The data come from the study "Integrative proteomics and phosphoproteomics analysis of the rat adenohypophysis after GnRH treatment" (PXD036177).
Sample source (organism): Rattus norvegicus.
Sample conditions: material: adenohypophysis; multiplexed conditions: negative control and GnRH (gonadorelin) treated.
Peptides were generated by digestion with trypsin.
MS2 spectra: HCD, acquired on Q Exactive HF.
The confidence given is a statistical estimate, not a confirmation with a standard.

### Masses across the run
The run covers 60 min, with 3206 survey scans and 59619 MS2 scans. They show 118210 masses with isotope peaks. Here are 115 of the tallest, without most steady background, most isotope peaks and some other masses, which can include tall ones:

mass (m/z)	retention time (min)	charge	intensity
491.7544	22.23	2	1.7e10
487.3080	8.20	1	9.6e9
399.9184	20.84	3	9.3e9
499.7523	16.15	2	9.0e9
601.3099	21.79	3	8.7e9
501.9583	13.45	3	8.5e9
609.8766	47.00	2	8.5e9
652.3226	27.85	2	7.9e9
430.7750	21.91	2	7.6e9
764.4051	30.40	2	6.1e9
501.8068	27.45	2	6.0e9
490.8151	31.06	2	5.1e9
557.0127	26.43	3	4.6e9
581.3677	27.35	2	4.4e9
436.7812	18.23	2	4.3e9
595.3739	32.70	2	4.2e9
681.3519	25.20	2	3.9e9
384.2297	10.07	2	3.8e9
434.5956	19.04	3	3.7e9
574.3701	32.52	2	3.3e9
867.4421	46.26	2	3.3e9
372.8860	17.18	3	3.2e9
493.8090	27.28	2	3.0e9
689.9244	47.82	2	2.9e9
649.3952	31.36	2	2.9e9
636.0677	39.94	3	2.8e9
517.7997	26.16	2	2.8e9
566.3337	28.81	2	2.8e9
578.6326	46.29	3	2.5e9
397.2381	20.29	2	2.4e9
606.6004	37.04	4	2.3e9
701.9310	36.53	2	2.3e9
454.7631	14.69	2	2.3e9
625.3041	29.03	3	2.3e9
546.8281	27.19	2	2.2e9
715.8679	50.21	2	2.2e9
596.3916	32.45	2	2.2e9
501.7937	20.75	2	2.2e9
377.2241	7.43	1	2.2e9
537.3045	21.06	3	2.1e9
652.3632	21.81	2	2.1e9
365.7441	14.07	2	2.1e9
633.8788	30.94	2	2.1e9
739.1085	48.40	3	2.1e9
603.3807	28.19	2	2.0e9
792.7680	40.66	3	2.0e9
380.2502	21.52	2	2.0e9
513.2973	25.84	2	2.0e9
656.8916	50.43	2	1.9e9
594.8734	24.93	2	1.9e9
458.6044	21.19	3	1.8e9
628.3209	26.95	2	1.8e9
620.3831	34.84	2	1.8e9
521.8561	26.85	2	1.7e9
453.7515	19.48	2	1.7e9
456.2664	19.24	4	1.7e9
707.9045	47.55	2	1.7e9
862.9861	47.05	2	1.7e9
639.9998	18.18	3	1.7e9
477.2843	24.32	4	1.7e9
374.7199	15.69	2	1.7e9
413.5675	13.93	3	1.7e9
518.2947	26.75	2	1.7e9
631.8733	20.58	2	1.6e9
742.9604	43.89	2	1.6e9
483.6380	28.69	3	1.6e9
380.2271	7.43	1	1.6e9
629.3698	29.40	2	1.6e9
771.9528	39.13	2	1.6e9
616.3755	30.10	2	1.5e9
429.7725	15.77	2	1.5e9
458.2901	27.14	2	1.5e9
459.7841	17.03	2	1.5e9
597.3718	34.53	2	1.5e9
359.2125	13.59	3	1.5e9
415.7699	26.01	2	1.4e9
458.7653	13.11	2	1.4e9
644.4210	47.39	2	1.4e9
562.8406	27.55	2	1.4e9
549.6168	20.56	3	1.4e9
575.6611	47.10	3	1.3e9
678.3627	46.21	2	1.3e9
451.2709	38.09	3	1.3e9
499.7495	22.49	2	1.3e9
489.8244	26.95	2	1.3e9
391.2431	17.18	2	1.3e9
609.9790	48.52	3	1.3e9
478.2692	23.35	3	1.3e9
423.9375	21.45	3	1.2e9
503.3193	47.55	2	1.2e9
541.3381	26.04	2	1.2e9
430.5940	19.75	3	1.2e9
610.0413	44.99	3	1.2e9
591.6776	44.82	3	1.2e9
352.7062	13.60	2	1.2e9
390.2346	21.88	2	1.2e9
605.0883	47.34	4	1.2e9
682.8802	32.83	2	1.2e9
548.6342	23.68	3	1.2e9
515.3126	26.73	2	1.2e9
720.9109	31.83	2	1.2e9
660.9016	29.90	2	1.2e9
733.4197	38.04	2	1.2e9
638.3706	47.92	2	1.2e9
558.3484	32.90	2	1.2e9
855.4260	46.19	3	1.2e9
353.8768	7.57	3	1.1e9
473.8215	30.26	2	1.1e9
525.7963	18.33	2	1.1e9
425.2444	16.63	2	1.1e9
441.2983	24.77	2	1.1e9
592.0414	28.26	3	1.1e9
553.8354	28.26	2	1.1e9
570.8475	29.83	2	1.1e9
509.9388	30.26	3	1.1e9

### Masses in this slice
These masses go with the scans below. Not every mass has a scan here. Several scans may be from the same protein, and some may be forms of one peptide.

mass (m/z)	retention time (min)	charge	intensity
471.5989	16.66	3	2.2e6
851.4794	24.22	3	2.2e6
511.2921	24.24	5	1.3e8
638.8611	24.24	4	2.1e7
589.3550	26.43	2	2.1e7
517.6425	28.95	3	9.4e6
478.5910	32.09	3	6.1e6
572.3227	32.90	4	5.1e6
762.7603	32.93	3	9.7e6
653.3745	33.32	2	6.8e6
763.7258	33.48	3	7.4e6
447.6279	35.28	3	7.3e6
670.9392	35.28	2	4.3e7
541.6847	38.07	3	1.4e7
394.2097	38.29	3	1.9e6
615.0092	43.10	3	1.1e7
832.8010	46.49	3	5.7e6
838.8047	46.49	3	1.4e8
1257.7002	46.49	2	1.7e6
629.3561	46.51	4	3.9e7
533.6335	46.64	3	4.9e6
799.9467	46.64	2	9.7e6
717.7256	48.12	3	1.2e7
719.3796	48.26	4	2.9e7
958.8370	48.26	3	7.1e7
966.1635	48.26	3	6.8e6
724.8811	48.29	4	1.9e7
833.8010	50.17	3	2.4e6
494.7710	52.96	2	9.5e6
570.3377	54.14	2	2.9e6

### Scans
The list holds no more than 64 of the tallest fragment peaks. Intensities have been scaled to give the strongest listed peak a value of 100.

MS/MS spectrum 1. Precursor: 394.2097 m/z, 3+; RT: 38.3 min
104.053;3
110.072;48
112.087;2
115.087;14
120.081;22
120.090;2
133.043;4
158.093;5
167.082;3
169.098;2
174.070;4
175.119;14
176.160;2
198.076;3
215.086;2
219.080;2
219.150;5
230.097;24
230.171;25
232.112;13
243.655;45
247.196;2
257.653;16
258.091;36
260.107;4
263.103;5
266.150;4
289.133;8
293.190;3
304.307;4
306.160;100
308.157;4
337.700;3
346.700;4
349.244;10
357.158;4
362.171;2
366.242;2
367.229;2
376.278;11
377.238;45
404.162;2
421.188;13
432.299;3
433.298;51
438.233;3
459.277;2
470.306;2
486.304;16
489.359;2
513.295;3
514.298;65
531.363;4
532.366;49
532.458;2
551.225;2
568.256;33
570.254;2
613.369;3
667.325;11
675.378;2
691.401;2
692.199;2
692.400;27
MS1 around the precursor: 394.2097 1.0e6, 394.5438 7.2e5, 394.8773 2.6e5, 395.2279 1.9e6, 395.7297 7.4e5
Plausible peptides: {"(tmt)-FHVFDMR": 0.99}
From: Dynein axonemal assembly factor 10 (Dnaaf10, A0ABK0LJT3)
Ion assignments:
104.053 M immonium
110.072 H immonium
112.087 R-NH3 immonium
120.081 F immonium
158.093 y1-NH3
175.119 y1
230.171 tag ion
257.653 b2++
263.103 int(FD)
289.133 y2-NH3
306.160 y2
349.244 a1
362.171 int(VFD)
377.238 b1
404.162 y3-NH3
421.188 y3
438.233 b5++
486.304 a2
514.298 b2
551.225 y4-NH3
568.256 y4
613.369 b3
667.325 y5

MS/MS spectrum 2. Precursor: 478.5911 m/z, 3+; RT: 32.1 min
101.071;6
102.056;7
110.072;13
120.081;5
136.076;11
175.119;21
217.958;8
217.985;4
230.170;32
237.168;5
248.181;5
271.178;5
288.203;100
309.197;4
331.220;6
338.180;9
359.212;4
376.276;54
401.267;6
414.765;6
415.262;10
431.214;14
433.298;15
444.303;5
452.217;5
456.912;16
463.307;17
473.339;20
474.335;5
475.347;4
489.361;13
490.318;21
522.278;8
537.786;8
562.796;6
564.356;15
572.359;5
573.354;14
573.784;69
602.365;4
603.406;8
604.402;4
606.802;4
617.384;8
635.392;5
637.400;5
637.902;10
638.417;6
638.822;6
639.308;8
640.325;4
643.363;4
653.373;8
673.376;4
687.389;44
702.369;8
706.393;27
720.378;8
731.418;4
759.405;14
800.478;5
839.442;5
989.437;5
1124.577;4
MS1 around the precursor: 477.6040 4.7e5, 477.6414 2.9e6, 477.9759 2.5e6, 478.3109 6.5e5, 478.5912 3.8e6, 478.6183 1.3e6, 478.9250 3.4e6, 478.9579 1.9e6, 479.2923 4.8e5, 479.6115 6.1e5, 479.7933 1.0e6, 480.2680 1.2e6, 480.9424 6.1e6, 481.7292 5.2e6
Plausible peptides: no confident match

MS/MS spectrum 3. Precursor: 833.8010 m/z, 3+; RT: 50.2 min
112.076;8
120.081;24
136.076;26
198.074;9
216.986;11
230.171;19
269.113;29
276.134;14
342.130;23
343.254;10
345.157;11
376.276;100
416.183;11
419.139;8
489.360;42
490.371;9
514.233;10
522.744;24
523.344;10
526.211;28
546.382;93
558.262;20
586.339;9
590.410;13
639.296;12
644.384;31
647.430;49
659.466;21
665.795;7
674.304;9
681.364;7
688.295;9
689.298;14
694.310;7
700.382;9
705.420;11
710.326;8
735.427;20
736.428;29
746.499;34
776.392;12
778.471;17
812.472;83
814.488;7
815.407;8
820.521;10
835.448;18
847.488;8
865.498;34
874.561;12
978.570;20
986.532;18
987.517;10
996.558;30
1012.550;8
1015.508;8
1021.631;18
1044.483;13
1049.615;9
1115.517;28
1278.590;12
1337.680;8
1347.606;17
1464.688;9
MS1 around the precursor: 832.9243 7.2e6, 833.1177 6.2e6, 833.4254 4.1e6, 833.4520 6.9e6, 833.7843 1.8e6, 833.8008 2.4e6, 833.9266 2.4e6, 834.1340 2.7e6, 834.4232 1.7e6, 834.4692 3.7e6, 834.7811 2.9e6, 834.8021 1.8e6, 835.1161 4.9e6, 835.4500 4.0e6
Plausible peptides: {"(tmt)-LTAQ(deam)PAPSPEDLALSMGTIK(tmt)": 0.95}
From: Alpha-1-inhibitor 3 (A1i3, P14046) (or a close relative)
Ion assignments:
230.171 tag ion
342.130 int(PED)
343.254 b1
376.276 y1
489.360 y2
526.211 int(PSPED)
590.410 y3
639.296 int(PSPEDL)
644.384 b4
647.430 y4
778.471 y5
812.472 b6
835.448 y14-H2O++
847.488 y6-H2O
865.498 y6
996.558 b8
1049.615 y8
1337.680 b11

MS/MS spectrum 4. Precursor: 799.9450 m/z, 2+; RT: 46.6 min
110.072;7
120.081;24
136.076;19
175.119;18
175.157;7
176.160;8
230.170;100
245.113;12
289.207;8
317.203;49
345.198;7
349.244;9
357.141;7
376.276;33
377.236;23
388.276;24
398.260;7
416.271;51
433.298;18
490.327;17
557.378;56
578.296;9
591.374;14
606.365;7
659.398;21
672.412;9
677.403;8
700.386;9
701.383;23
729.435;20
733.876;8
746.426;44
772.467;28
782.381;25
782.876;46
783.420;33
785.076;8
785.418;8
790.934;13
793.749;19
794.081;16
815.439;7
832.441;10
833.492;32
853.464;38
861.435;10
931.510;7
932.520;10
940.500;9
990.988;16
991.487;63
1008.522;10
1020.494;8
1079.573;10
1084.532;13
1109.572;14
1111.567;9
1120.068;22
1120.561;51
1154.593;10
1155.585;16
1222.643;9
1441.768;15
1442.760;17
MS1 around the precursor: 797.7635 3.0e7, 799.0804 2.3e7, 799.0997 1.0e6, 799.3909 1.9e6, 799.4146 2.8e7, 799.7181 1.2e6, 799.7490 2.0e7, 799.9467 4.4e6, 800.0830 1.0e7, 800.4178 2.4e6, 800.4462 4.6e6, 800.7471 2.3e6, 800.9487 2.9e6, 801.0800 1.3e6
Plausible peptides: {"(tmt)-FLTFDSPEGK(tmt)": 0.99}
From: Threonine--tRNA ligase, mitochondrial (Tars2, Q68FW7)
Ion assignments:
120.081 F immonium
230.170 tag ion
349.244 a1
376.276 y1
377.236 b1
416.271 y2-NH3
433.298 y2
490.327 b2
591.374 b3
659.398 y4
746.426 y5
790.934 precursor-H2O++
853.464 b5
861.435 y6
940.500 b6
991.487 y7-NH3
1008.522 y7
1109.572 y8
1222.643 y9

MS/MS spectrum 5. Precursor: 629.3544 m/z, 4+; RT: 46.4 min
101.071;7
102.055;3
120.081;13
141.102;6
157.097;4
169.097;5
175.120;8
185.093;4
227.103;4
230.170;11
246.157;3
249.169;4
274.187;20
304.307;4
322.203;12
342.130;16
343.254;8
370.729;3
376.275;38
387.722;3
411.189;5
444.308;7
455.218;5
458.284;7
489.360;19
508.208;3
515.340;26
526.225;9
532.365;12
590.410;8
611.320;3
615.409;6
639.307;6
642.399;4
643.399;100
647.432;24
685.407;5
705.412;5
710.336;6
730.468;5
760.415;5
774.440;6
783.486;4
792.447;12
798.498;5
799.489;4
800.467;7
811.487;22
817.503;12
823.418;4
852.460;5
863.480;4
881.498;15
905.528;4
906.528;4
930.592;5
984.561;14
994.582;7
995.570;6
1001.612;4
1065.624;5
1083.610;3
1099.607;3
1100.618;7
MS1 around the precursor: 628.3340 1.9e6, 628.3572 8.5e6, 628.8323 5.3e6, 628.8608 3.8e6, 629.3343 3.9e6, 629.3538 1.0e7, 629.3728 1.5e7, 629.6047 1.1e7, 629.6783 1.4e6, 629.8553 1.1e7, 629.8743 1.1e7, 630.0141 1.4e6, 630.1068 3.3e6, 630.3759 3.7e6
Compared with scan 3, this peptide measures about 15.01 Da heavier. Recurring here: that scan's b1, y1, y2, y3 and y4.
Plausible peptides: {"(tmt)-LTAQPAPSPEDLALSM(ox)GTIK(tmt)": 0.99}
From: Alpha-1-inhibitor 3 (A1i3, P14046) (or a close relative)
Ion assignments:
101.071 Q immonium
102.055 E immonium
141.102 int(PA-CO)
157.097 int(PS-CO)
169.097 int(PA)
185.093 int(PS)
227.103 int(PE)
230.170 tag ion
342.130 int(PED)
343.254 b1
376.275 y1
411.189 int(PSPE)
444.308 b2
489.360 y2
515.340 b3
590.410 y3
643.399 b4
647.432 y4
730.468 y5-CH4SO
760.415 y12++
811.487 b6
817.503 y6-CH4SO
852.460 y14++
863.480 y6-H2O
881.498 y6
994.582 y7
995.570 b8
1065.624 y8

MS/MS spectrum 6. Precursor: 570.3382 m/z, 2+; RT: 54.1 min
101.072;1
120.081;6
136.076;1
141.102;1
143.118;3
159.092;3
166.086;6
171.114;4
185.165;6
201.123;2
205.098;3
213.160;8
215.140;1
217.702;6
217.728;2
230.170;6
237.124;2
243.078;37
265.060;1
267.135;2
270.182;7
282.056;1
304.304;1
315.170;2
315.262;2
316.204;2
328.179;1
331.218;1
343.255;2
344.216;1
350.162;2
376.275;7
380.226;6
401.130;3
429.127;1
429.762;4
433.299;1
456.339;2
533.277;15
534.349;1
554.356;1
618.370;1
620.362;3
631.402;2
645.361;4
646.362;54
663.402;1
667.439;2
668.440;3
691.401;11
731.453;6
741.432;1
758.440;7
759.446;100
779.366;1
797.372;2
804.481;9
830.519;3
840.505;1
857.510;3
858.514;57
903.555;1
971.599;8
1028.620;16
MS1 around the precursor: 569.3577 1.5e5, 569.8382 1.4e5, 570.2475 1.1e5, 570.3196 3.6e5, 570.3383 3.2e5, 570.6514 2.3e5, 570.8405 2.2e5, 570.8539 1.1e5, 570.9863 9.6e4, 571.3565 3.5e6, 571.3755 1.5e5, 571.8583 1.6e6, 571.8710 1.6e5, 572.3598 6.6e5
Plausible peptides: {"(tmt)-IYNALVAF": 0.70, "something else": 0.30}
From: Threonine--tRNA ligase, mitochondrial (Tars2, Q68FW7), if the peptide is right
Ion assignments:
120.081 F immonium
136.076 Y immonium
166.086 y1
230.170 tag ion
237.124 y2
315.262 a1
343.255 b1
620.362 b3
663.402 a4
691.401 b4
804.481 b5
903.555 b6

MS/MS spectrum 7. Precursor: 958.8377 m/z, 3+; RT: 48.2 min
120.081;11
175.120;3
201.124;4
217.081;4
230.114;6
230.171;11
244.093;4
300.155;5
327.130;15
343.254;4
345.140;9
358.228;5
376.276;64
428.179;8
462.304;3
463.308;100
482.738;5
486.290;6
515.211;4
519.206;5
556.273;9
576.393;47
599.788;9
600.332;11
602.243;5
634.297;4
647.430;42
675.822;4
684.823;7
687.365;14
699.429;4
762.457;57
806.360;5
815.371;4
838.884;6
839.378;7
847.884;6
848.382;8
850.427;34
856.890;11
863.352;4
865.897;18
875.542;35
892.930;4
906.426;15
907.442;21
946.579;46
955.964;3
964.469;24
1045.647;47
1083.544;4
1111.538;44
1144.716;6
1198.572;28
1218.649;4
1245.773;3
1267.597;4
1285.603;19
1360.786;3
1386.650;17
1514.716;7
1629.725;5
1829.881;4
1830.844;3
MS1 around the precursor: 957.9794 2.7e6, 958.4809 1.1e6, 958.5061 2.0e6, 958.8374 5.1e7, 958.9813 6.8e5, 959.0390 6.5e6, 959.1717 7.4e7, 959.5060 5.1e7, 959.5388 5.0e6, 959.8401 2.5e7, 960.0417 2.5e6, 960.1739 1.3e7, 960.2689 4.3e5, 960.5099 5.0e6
Plausible peptides: {"(tmt)-QQNSYGGFSSTQDTVVALDALSK(tmt)": 0.99}
From: Alpha-1-inhibitor 3 (A1i3, P14046)
Ion assignments:
120.081 F immonium
201.124 int(TV)
217.081 int(DT)
230.114 int(TQ)
230.171 tag ion
244.093 int(QD)
300.155 int(ALD)
327.130 int(TQD-H2O)
345.140 int(TQD)
358.228 b1
376.276 y1
463.308 y2
486.290 b2
576.393 y3
600.332 b3
647.430 y4
687.365 b4
762.457 y5
850.427 b5
875.542 y6
907.442 b6
946.579 y7
964.469 b7
1045.647 y8
1083.544 a8
1111.538 b8
1144.716 y9
1198.572 b9
1245.773 y10
1267.597 b10-H2O
1285.603 b10
1360.786 y11
1386.650 b11
1514.716 b12
1629.725 b13

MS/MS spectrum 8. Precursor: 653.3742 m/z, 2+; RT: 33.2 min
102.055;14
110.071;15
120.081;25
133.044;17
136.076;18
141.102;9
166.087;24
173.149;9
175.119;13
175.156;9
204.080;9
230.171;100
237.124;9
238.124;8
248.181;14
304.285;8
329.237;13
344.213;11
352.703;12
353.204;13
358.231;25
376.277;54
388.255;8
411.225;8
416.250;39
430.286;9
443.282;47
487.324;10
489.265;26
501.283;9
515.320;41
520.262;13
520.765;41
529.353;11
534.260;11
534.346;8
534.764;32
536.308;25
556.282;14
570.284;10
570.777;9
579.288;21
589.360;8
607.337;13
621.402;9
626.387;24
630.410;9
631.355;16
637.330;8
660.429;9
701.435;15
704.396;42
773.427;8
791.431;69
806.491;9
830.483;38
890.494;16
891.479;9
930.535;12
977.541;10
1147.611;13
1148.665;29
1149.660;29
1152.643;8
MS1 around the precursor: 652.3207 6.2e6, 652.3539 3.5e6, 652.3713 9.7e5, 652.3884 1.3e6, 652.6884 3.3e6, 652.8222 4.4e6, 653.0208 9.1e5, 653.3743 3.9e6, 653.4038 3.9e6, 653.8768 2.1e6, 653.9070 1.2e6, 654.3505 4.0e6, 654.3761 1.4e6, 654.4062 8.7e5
Plausible peptides: {"(tmt)-WVPC(cam)SAK(tmt)": 0.25, "something else": 0.75}
From: Dynein axonemal assembly factor 10 (Dnaaf10, A0ABK0LJT3), if the peptide is right
Ion assignments:
133.044 C(cam) immonium
230.171 tag ion
376.277 y1
388.255 a1
416.250 b1
430.286 y2-NH3
487.324 a2
515.320 b2
534.346 y3
773.427 y5-H2O
791.431 y5
890.494 y6

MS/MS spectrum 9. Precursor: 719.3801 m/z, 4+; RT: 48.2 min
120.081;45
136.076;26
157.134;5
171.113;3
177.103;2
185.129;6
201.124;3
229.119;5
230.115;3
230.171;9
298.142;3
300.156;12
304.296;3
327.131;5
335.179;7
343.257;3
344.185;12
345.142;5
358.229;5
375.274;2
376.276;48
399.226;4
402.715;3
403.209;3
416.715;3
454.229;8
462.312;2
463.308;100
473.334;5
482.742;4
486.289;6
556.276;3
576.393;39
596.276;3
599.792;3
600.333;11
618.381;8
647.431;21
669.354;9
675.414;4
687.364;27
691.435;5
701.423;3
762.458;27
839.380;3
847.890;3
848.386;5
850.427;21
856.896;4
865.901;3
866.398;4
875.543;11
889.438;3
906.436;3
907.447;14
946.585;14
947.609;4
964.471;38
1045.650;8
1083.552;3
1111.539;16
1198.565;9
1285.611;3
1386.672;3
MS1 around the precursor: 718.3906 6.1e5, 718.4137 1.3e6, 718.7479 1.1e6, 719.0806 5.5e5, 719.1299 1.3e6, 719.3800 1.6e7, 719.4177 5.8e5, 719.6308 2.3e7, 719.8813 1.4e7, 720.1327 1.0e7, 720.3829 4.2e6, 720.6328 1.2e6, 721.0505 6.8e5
Same neutral mass as scan 7, at another charge and at about the same time. Recurring here: scan 7's y1, y2, y3, y4, y5, y6, y7 and y8.
Plausible peptides: {"(tmt)-QQNSYGGFSSTQDTVVALDALSK(tmt)": 0.99}
From: Alpha-1-inhibitor 3 (A1i3, P14046)
Ion assignments:
120.081 F immonium
136.076 Y immonium
157.134 int(AL-CO)
171.113 int(VA)
185.129 int(AL)
201.124 int(TV)
229.119 int(LD)
230.115 int(TQ)
230.171 tag ion
300.156 int(ALD)
327.131 int(TQD-H2O)
345.142 int(TQD)
358.229 b1
376.276 y1
399.226 int(VALD)
463.308 y2
486.289 b2
576.393 y3
600.333 b3
647.431 y4
669.354 b4-H2O
687.364 b4
762.458 y5
850.427 b5
875.543 y6
889.438 b6-H2O
907.447 b6
946.585 y7
964.471 b7
1045.650 y8
1083.552 a8
1111.539 b8
1198.565 b9
1285.611 b10

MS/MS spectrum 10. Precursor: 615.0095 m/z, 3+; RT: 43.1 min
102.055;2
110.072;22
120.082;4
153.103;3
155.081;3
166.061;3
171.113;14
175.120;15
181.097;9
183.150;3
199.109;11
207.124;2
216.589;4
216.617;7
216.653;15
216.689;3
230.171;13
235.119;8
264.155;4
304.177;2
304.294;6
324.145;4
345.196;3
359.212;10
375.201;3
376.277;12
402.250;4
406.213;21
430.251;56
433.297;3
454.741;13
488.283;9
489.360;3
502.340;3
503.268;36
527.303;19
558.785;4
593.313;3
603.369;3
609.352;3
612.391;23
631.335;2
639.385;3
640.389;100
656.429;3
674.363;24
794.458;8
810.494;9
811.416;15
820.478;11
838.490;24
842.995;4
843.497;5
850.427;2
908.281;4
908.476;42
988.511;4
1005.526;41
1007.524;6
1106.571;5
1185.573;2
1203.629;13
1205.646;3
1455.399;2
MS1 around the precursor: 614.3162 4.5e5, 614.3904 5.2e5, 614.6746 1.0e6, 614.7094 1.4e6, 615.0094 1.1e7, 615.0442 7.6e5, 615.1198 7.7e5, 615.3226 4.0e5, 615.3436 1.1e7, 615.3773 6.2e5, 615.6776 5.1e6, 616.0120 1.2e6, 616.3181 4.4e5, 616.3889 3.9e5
Plausible peptides: {"(tmt)-EAPIPTPPHWLAER": 0.99}
From: Threonine--tRNA ligase, mitochondrial (Tars2, Q68FW7)
Ion assignments:
102.055 E immonium
110.072 H immonium
171.113 int(PT-CO)
175.120 y1
181.097 int(PT-H2O)
199.109 int(PT)
207.124 int(PH-CO)
230.171 tag ion
235.119 int(PH)
324.145 int(HW)
359.212 b1
375.201 y3
406.213 y6++
430.251 b2
454.741 y7++
488.283 y4
503.268 y8++
527.303 b3
593.313 y10-H2O++
612.391 a4
631.335 int(PPHWL)
640.389 b4
674.363 y5
810.494 a6
811.416 y6
820.478 b6-H2O
838.490 b6
908.476 y7
1005.526 y8
1106.571 y9
1203.629 y10

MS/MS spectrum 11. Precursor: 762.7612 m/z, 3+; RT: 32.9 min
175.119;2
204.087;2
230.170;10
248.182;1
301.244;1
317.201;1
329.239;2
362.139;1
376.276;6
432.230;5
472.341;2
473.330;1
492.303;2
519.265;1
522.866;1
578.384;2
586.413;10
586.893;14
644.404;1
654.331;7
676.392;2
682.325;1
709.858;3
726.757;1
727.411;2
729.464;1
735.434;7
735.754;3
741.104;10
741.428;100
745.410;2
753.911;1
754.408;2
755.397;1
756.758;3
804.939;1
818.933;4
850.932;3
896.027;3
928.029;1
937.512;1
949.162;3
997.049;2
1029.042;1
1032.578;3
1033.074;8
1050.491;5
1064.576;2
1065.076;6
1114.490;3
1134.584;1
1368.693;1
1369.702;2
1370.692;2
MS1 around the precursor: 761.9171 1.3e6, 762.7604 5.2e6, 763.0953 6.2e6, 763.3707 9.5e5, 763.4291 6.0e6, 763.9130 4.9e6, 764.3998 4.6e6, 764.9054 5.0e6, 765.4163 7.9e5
Plausible peptides: {"(tmt)-SDSYM(ox)GLDQTK(tmt)PLK(tmt)": 0.99}
From: SEC63 homolog, protein translocation regulator (Sec63, A0A8I5ZYJ9)
Ion assignments:
230.170 tag ion
317.201 b1
376.276 y1
432.230 b2
472.341 y4++
519.265 b3
522.866 y5++
578.384 y6-NH3++
586.413 y3
586.893 y6++
644.404 y7++
654.331 a4
682.325 b4
729.464 y9++
741.428 precursor-CH4SO+++
756.758 precursor-H2O+++
850.932 b11++
896.027 y12-CH4SO++
928.029 y12++
1050.491 b8-CH4SO
1114.490 b8

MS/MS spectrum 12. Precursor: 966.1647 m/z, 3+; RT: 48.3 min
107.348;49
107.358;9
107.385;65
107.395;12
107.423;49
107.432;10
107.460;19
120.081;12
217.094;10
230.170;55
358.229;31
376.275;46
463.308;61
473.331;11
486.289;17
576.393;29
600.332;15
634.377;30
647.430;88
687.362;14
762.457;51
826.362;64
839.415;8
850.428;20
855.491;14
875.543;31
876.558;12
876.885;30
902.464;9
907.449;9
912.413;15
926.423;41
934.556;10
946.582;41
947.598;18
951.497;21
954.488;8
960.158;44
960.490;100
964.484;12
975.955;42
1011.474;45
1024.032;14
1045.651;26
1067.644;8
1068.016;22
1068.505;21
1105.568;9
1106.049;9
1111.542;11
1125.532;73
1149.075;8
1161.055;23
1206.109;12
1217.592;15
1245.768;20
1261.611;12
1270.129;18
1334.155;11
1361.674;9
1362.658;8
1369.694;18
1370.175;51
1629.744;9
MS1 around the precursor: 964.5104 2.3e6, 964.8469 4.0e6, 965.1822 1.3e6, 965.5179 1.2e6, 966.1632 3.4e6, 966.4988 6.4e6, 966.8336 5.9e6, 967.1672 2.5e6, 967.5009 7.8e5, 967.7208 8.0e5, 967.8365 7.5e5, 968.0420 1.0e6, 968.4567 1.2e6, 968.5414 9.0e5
Compared with scan 9, this peptide measures about 21.98 Da heavier. Recurring here: that scan's y1, y2, y3, y4, y5, y6, y7 and y8.
Plausible peptides: {"(tmt)-QQNSYGGFSSTQDTVVALDALSK(tmt) + a sodium ion in place of a proton (+21.982 Da) (site open)": 0.90}
From: Alpha-1-inhibitor 3 (A1i3, P14046)
Ion assignments:
120.081 F immonium
230.170 tag ion
358.229 b1
376.275 y1
463.308 y2
486.289 b2
576.393 y3
600.332 b3
647.430 y4
687.362 b4
762.457 y5
850.428 b5
875.543 y6
907.449 b6
946.582 y7
960.158 precursor-H2O+++
960.490 precursor-NH3+++
1024.032 y18++
1045.651 y8
1105.568 y19++
1111.542 b8
1149.075 y20++
1206.109 y21++
1245.768 y10
1261.611 y22-NH3++
1270.129 y22++

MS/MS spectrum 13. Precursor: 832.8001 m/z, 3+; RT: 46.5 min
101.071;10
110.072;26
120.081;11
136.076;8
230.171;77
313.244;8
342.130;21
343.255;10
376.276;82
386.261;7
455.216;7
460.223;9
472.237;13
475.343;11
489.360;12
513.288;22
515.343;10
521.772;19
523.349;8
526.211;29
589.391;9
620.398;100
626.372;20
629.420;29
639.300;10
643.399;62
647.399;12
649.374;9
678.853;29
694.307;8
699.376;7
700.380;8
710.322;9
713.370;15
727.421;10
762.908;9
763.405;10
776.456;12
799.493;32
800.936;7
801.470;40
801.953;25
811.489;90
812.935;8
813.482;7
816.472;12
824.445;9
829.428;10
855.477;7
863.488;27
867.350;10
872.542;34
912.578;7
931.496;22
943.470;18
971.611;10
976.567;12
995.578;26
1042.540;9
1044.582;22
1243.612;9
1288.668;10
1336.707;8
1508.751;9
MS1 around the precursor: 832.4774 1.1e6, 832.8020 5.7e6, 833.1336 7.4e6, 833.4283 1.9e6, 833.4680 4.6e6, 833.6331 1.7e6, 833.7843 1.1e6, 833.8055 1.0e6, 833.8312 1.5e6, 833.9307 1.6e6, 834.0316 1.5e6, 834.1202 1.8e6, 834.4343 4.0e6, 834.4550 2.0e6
Compared with scan 5, the neutral mass is about 18.01 Da lighter. The peaks in common include that scan's b1, b3, b4, b6, b8, y1 and y2. Shifted by that mass: that scan's y4 to 629.420, y6 to 863.488, y7 to 976.567.
Plausible peptides: {"(tmt)-LTAQPAPSPEDLALSM(ox)GT(-h2o)IK(tmt)": 0.90}
From: Alpha-1-inhibitor 3 (A1i3, P14046) (or a close relative)
Ion assignments:
101.071 Q immonium
230.171 tag ion
342.130 int(PED)
343.255 b1
376.276 y1
455.216 int(PEDL)
489.360 y2
515.343 b3
626.372 b4-NH3
629.420 y4
639.300 int(PSPEDL)
643.399 b4
776.456 y5
799.493 y6-CH4SO
811.489 b6
863.488 y6
912.578 y7-CH4SO
976.567 y7
995.578 b8
1336.707 b11

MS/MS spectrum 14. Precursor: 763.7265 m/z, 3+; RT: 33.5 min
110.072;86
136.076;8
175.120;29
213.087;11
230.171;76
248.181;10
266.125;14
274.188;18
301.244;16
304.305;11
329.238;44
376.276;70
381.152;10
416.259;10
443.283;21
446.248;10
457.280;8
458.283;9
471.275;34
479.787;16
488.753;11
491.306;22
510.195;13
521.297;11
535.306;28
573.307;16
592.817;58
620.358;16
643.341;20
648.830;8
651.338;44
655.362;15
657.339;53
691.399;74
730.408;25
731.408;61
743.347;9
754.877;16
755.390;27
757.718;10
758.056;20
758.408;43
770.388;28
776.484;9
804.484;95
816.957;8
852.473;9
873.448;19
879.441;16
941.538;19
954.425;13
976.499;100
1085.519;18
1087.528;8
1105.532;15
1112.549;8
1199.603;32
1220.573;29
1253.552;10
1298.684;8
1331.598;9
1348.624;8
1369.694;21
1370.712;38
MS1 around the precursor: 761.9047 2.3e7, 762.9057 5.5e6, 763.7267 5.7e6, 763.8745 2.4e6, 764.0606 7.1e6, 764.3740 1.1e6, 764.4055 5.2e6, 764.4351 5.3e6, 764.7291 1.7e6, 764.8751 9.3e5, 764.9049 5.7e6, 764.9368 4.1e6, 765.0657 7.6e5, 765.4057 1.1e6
Plausible peptides: {"(tmt)-YQVAIHQDEPDIC(cam)DK(tmt)": 0.99}
From: Arginyl-tRNA--protein transferase 1 (Ate1, A0A8I6AL43)
Ion assignments:
110.072 H immonium
136.076 Y immonium
213.087 int(PD)
230.171 tag ion
266.125 int(HQ)
376.276 y1
381.152 int(HQD)
471.275 b6++
488.753 y6++
491.306 y2
510.195 int(HQDE)
521.297 b2
535.306 b7++
592.817 b8++
620.358 b3
648.830 b9-NH3++
651.338 y3
657.339 b9++
691.399 b4
743.347 y10++
757.718 precursor-H2O+++
758.056 precursor-NH3+++
776.484 a5
804.484 b5
879.441 y5
941.538 b6
976.499 y6
1087.528 y7-H2O
1105.532 y7
1220.573 y8
1331.598 y9-NH3
1348.624 y9
Probable second peptide in the scan: (tmt)-VNPDDVGGEALGR, charge 2, m/z 764.40; its peaks: y1 175.120, y4 416.259, b2 443.283, b4 655.362, b5 770.388, y9 873.448, y11 1085.519, b9 1112.549

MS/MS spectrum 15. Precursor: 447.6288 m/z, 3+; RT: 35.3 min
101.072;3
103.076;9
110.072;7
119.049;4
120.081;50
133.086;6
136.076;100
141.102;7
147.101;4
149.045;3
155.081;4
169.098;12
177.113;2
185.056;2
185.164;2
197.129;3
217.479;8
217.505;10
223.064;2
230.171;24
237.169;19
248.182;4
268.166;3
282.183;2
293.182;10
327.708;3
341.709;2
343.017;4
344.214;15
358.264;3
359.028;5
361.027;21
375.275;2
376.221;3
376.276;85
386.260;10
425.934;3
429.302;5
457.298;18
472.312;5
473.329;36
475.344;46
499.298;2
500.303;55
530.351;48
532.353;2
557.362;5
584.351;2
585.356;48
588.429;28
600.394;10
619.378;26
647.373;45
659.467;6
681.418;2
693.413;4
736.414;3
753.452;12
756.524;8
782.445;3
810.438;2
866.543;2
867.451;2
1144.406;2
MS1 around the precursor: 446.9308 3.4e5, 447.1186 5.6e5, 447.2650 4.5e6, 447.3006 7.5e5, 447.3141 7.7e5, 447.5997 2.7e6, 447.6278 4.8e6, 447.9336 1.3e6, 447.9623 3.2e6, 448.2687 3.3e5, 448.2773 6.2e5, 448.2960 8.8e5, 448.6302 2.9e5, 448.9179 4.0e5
Plausible peptides: {"(tmt)-NLQPAIVK(tmt)": 0.99}
From: Alpha-1-inhibitor 3 (A1i3, P14046) (or a close relative)
Ion assignments:
101.072 Q immonium
230.171 tag ion
282.183 int(PAI)
344.214 b1
358.264 y1-H2O
376.276 y1
429.302 a2
457.298 b2
475.344 y2
557.362 a3
585.356 b3
588.429 y3
659.467 y4
736.414 b5-NH3
753.452 b5
756.524 y5
866.543 b6
Probable second peptide in the scan: (tmt)-GVNFYGPK(tmt), charge 3, m/z 447.27; its peaks: b2 386.260, y2 473.329, b3 500.303, y3 530.351, b4 647.373, y4 693.413, b5 810.438

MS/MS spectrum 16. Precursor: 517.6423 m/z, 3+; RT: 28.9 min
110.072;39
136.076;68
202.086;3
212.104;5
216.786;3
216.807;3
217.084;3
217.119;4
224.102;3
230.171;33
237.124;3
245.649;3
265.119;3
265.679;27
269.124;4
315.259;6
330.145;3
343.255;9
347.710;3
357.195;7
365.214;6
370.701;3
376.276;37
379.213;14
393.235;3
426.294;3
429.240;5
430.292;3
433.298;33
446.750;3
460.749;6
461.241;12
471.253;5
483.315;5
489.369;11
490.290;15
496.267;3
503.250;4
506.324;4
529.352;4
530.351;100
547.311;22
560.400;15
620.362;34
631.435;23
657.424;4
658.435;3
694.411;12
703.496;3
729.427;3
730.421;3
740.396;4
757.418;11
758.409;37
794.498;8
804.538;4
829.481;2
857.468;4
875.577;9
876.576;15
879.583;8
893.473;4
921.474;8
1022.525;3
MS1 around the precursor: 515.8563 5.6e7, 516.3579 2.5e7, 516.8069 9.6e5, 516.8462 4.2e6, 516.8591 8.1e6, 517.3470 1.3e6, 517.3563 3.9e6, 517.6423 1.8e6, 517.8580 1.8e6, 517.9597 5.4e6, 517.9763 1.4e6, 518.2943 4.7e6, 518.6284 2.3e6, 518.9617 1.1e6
Plausible peptides: {"(tmt)-YINHYAAIK(tmt)": 0.99}
From: F-box only protein 3 (Fbxo3, D4ABP9)
Ion assignments:
110.072 H immonium
136.076 Y immonium
230.171 tag ion
370.701 b4-NH3++
376.276 y1
379.213 b4++
393.235 b1
460.749 b5++
489.369 y2
496.267 b6++
506.324 b2
560.400 y3
620.362 b3
631.435 y4
729.427 a4
740.396 b4-NH3
757.418 b4
794.498 y5

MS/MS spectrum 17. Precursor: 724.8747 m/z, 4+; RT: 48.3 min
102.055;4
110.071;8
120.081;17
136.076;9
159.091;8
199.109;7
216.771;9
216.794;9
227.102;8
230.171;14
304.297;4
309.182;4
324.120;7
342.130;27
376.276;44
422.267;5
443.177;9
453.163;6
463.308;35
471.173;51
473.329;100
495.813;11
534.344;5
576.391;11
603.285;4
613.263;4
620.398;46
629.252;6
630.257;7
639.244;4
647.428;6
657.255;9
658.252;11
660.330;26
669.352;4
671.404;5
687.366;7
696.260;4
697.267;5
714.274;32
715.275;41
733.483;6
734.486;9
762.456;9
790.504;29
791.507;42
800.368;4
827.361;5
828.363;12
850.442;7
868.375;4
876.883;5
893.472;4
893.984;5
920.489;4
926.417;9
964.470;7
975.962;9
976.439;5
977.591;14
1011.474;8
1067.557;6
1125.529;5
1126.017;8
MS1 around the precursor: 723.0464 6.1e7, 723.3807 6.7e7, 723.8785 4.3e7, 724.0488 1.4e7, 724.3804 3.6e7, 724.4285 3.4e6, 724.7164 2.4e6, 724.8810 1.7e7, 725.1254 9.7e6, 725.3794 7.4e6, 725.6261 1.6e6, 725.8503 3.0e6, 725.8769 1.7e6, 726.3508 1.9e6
Plausible peptides: {"(tmt)-QQNSYGGFSSTQDTVVALDALSK(tmt) with a sodium ion in place of a proton (+21.982 Da) (unlocalised)": 0.40, "something else": 0.60}
From: Alpha-1-inhibitor 3 (A1i3, P14046), if the peptide is right
Ion assignments:
120.081 F immonium
136.076 Y immonium
230.171 tag ion
376.276 y1
463.308 y2
576.391 y3
647.428 y4
669.352 b4-H2O
687.366 b4
762.456 y5
893.472 y15++
964.470 b7

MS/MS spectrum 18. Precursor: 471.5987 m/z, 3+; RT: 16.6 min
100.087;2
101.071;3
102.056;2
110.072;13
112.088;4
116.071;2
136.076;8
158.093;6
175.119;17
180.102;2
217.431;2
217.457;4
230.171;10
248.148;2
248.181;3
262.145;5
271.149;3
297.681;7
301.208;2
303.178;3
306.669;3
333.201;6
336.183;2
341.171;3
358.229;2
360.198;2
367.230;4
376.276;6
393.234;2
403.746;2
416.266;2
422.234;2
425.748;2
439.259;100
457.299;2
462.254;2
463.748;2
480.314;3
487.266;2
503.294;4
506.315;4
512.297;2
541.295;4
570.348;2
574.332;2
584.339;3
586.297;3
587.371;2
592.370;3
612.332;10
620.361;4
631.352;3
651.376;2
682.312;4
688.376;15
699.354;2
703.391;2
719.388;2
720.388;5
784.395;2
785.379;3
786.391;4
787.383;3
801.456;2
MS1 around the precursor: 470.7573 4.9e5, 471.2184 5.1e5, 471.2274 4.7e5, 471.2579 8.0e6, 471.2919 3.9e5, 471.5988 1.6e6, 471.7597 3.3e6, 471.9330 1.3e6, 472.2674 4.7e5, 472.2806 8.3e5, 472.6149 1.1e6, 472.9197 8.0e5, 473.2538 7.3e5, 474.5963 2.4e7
Plausible peptides: {"(tmt)-HSSALGGASLGAR": 0.99}
From: N-acetyl-D-glucosamine kinase (Nagk, P81799)
Ion assignments:
110.072 H immonium
112.088 R-NH3 immonium
158.093 y1-NH3
175.119 y1
230.171 tag ion
262.145 b3-H2O++
271.149 b3++
303.178 y3
306.669 b4++
367.230 b1
416.266 y4
503.294 y5
541.295 b3
574.332 y6
584.339 a4
612.332 b4
631.352 y7
688.376 y8
801.456 y9

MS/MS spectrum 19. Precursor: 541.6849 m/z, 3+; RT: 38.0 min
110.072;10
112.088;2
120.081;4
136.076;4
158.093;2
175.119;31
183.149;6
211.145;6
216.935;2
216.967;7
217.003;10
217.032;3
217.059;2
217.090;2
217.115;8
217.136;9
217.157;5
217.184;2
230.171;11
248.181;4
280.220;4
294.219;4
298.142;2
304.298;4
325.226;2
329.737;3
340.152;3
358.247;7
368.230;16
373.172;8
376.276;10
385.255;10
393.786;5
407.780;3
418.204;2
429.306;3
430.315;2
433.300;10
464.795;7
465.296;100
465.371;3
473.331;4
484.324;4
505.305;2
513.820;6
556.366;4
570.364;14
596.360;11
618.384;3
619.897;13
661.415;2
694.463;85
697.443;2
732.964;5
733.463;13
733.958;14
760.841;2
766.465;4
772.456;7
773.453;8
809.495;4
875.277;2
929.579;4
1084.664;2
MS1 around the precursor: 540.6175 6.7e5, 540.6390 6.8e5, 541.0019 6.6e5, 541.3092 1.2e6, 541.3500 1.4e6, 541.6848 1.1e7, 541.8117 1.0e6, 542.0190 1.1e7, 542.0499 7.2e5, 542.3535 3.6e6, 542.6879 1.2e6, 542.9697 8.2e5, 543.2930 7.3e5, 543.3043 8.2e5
Plausible peptides: {"(tmt)-K(tmt)AGVDPLVPLR": 0.99}
From: N-acetyl-D-glucosamine kinase (Nagk, P81799)
Ion assignments:
112.088 R-NH3 immonium
158.093 y1-NH3
175.119 y1
183.149 int(PL-CO)
211.145 int(PL)
230.171 tag ion
294.219 b1++
329.737 b2++
358.247 b3++
368.230 y3-NH3
385.255 y3
407.780 b4++
465.296 b5++
484.324 y4
505.305 b6-NH3++
513.820 b6++
570.364 b7++
619.897 b8++
694.463 y6
809.495 y7
929.579 b5

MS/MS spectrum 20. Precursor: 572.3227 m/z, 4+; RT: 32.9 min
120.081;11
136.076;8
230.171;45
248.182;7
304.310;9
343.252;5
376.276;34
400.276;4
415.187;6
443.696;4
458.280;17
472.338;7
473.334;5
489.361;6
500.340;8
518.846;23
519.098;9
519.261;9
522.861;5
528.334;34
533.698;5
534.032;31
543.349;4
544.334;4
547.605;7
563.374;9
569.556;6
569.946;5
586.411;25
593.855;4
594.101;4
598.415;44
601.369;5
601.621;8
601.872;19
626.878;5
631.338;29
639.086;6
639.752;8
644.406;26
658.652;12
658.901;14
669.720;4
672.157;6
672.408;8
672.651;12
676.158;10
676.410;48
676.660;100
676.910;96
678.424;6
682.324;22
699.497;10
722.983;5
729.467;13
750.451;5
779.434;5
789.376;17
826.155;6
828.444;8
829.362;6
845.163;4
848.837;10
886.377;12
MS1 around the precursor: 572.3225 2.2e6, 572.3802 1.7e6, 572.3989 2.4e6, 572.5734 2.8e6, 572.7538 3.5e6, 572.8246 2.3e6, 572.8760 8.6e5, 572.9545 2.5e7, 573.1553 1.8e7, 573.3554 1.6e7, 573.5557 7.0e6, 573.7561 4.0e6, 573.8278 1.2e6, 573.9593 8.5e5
The same neutral mass as scan 11, in a different charge state and at about the same time. Recurring here: that scan's b3, b4, y1, y3, y4++, y5++, y7++ and y9++.
Plausible peptides: {"(tmt)-SDSYM(ox)GLDQTK(tmt)PLK(tmt)": 0.99}
From: SEC63 homolog, protein translocation regulator (Sec63, A0A8I5ZYJ9)
Ion assignments:
136.076 Y immonium
230.171 tag ion
376.276 y1
472.338 y4++
489.361 y2
519.261 b3
522.861 y5++
586.411 y3
644.406 y7++
682.324 b4
729.467 y9++
829.362 b5
886.377 b6

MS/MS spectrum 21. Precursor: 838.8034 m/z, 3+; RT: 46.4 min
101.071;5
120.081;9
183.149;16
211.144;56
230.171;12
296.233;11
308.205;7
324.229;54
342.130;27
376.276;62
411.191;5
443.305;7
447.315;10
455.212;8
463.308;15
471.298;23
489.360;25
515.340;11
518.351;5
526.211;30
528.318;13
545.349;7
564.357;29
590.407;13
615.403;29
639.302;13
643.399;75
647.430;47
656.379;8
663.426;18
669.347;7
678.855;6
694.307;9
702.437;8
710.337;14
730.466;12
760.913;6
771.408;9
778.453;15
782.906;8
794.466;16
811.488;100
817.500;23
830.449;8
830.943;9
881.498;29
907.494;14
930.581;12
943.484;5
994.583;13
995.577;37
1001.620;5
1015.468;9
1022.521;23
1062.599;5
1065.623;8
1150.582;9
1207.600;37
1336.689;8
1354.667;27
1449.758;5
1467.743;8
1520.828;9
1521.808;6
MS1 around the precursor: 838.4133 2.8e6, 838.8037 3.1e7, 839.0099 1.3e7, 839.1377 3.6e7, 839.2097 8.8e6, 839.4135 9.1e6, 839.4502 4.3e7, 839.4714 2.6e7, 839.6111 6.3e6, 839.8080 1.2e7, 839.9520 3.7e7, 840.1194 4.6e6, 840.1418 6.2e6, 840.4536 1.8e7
The same neutral mass as scan 5, at another charge and at about the same time. Recurring here: that scan's b8, y1, y2, y3, y4, y6, y7 and y8.
Plausible peptides: {"(tmt)-LTAQPAPSPEDLALSM(ox)GTIK(tmt)": 0.99}
From: Alpha-1-inhibitor 3 (A1i3, P14046) (or a close relative)
Ion assignments:
101.071 Q immonium
230.171 tag ion
342.130 int(PED)
376.276 y1
411.191 int(PSPE)
455.212 int(PEDL)
489.360 y2
515.340 b3
526.211 int(PSPED)
590.407 y3
615.403 a4
639.302 int(PSPEDL)
643.399 b4
647.430 y4
730.466 y5-CH4SO
794.466 y5
811.488 b6
817.500 y6-CH4SO
881.498 y6
930.581 y7-CH4SO
994.583 y7
995.577 b8
1001.620 y8-CH4SO
1065.623 y8
1336.689 b11
1520.828 b13

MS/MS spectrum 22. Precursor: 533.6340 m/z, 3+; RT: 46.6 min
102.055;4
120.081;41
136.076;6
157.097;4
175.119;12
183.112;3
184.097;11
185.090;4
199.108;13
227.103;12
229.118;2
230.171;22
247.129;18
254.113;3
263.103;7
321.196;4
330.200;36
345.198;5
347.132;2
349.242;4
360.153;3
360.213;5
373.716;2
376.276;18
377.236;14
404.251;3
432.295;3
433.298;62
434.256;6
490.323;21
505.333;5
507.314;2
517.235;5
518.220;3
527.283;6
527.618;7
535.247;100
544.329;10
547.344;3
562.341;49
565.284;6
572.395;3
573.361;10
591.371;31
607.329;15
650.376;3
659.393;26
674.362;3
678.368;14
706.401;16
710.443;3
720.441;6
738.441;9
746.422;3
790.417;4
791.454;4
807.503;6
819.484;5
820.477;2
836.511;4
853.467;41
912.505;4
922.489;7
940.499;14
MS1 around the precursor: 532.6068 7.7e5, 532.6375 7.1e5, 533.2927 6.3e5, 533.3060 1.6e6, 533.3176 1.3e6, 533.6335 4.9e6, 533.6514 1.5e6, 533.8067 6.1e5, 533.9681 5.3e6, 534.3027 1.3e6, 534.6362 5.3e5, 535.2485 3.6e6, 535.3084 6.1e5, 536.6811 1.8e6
The same neutral mass as scan 4, at another charge and at about the same time. Shared peaks include scan 4's b2, b3, b5, b6, y1, y2, y4 and y5.
Plausible peptides: {"(tmt)-FLTFDSPEGK(tmt)": 0.99}
From: Threonine--tRNA ligase, mitochondrial (Tars2, Q68FW7)
Ion assignments:
102.055 E immonium
120.081 F immonium
157.097 int(SP-CO)
185.090 int(SP)
199.108 int(PE-CO)
227.103 int(PE)
230.171 tag ion
263.103 int(FD)
321.196 y4-H2O++
330.200 y4++
349.242 a1
373.716 y5++
376.276 y1
377.236 b1
433.298 y2
490.323 b2
544.329 y3-H2O
562.341 y3
573.361 b3-H2O
591.371 b3
659.393 y4
710.443 a4
738.441 b4
746.422 y5
853.467 b5
912.505 a6
922.489 b6-H2O
940.499 b6

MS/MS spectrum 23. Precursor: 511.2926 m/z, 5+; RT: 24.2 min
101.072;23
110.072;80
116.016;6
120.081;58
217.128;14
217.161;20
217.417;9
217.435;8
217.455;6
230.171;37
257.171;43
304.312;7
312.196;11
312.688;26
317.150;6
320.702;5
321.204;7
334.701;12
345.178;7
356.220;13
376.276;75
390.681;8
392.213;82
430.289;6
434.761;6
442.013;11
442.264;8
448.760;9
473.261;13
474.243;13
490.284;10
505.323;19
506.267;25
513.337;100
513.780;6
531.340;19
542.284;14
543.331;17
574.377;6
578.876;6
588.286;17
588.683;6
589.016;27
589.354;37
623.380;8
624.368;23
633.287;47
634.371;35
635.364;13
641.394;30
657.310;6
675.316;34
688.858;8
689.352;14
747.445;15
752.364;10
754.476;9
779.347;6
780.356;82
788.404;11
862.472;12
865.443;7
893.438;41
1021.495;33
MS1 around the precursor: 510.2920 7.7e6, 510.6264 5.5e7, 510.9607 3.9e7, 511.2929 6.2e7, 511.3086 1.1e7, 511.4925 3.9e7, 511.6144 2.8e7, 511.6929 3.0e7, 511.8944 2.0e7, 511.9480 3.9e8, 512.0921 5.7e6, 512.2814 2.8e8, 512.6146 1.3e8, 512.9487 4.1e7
Plausible peptides: {"(tmt)-EDNSIHWERPQK(tmt)PTK(tmt)": 0.99}
From: Alpha-1-inhibitor 3 (A1i3, P14046) (or a close relative)
Ion assignments:
101.072 Q immonium
110.072 H immonium
230.171 tag ion
376.276 y1
474.243 b2
543.331 y9+++
574.377 y3
578.876 y6++
588.286 b3
589.016 y10+++
589.354 y10+++ M+1
657.310 b4-H2O
675.316 b4
788.404 b5

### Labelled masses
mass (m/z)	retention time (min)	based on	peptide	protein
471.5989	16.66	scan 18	(tmt)-HSSALGGASLGAR	Nagk
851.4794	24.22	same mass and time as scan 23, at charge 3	(tmt)-EDNSIHWERPQK(tmt)PTK(tmt)	A1i3 (or a close relative)
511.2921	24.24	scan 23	(tmt)-EDNSIHWERPQK(tmt)PTK(tmt)	A1i3 (or a close relative)
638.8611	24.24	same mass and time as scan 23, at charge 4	(tmt)-EDNSIHWERPQK(tmt)PTK(tmt)	A1i3 (or a close relative)
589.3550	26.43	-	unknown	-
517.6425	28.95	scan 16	(tmt)-YINHYAAIK(tmt)	Fbxo3
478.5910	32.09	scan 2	unknown	-
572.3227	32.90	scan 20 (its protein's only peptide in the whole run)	(tmt)-SDSYM(ox)GLDQTK(tmt)PLK(tmt)	Sec63 (rests on one peptide)
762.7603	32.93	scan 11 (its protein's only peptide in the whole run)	(tmt)-SDSYM(ox)GLDQTK(tmt)PLK(tmt)	Sec63 (rests on one peptide)
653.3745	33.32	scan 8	(tmt)-WVPC(cam)SAK(tmt) (only a guess)	Dnaaf10, if the peptide is right
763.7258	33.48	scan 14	(tmt)-YQVAIHQDEPDIC(cam)DK(tmt)	Ate1
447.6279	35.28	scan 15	(tmt)-NLQPAIVK(tmt)	A1i3 (or a close relative)
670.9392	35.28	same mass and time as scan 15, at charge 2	(tmt)-NLQPAIVK(tmt)	A1i3 (or a close relative)
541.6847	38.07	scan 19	(tmt)-K(tmt)AGVDPLVPLR	Nagk
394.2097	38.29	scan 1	(tmt)-FHVFDMR	Dnaaf10
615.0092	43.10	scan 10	(tmt)-EAPIPTPPHWLAER	Tars2
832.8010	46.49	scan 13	(tmt)-LTAQPAPSPEDLALSM(ox)GT(-h2o)IK(tmt)	A1i3 (or a close relative)
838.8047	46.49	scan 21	(tmt)-LTAQPAPSPEDLALSM(ox)GTIK(tmt)	A1i3 (or a close relative)
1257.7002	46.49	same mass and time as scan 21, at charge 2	(tmt)-LTAQPAPSPEDLALSM(ox)GTIK(tmt)	A1i3 (or a close relative)
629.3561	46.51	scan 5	(tmt)-LTAQPAPSPEDLALSM(ox)GTIK(tmt)	A1i3 (or a close relative)
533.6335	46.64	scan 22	(tmt)-FLTFDSPEGK(tmt)	Tars2
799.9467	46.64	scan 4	(tmt)-FLTFDSPEGK(tmt)	Tars2
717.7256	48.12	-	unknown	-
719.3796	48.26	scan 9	(tmt)-QQNSYGGFSSTQDTVVALDALSK(tmt)	A1i3
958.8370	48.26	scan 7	(tmt)-QQNSYGGFSSTQDTVVALDALSK(tmt)	A1i3
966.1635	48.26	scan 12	(tmt)-QQNSYGGFSSTQDTVVALDALSK(tmt) with a sodium ion in place of a proton (+21.982 Da); the site is not settled	A1i3
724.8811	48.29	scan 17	(tmt)-QQNSYGGFSSTQDTVVALDALSK(tmt) plus a sodium ion in place of a proton (+21.982 Da), site not determined (only a guess)	A1i3, if the peptide is right
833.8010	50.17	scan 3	(tmt)-LTAQ(deam)PAPSPEDLALSMGTIK(tmt)	A1i3 (or a close relative)
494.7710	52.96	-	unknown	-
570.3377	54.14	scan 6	(tmt)-IYNALVAF (uncertain)	Tars2, if the peptide is right

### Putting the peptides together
- Scans 3, 5, 7, 9, 12, 13, 15, 21 and 23: 4 peptides of Alpha-1-inhibitor 3 (A1i3, P14046). These scans cover residues 1180-1194, 1220-1239, 1244-1266 and 1444-1451 of its 1477 residues. 3 of the peptides could also come from a close relative. Scan 17 may belong here too.
- Scans 4, 10 and 22: 2 peptides of Threonine--tRNA ligase, mitochondrial (Tars2, Q68FW7). These scans cover residues 27-40 and 124-133 of its 723 residues. Scan 6 may belong here too.
- Scans 18 and 19: 2 peptides of N-acetyl-D-glucosamine kinase (Nagk, P81799). These scans cover residues 59-69 and 309-321 of its 343 residues.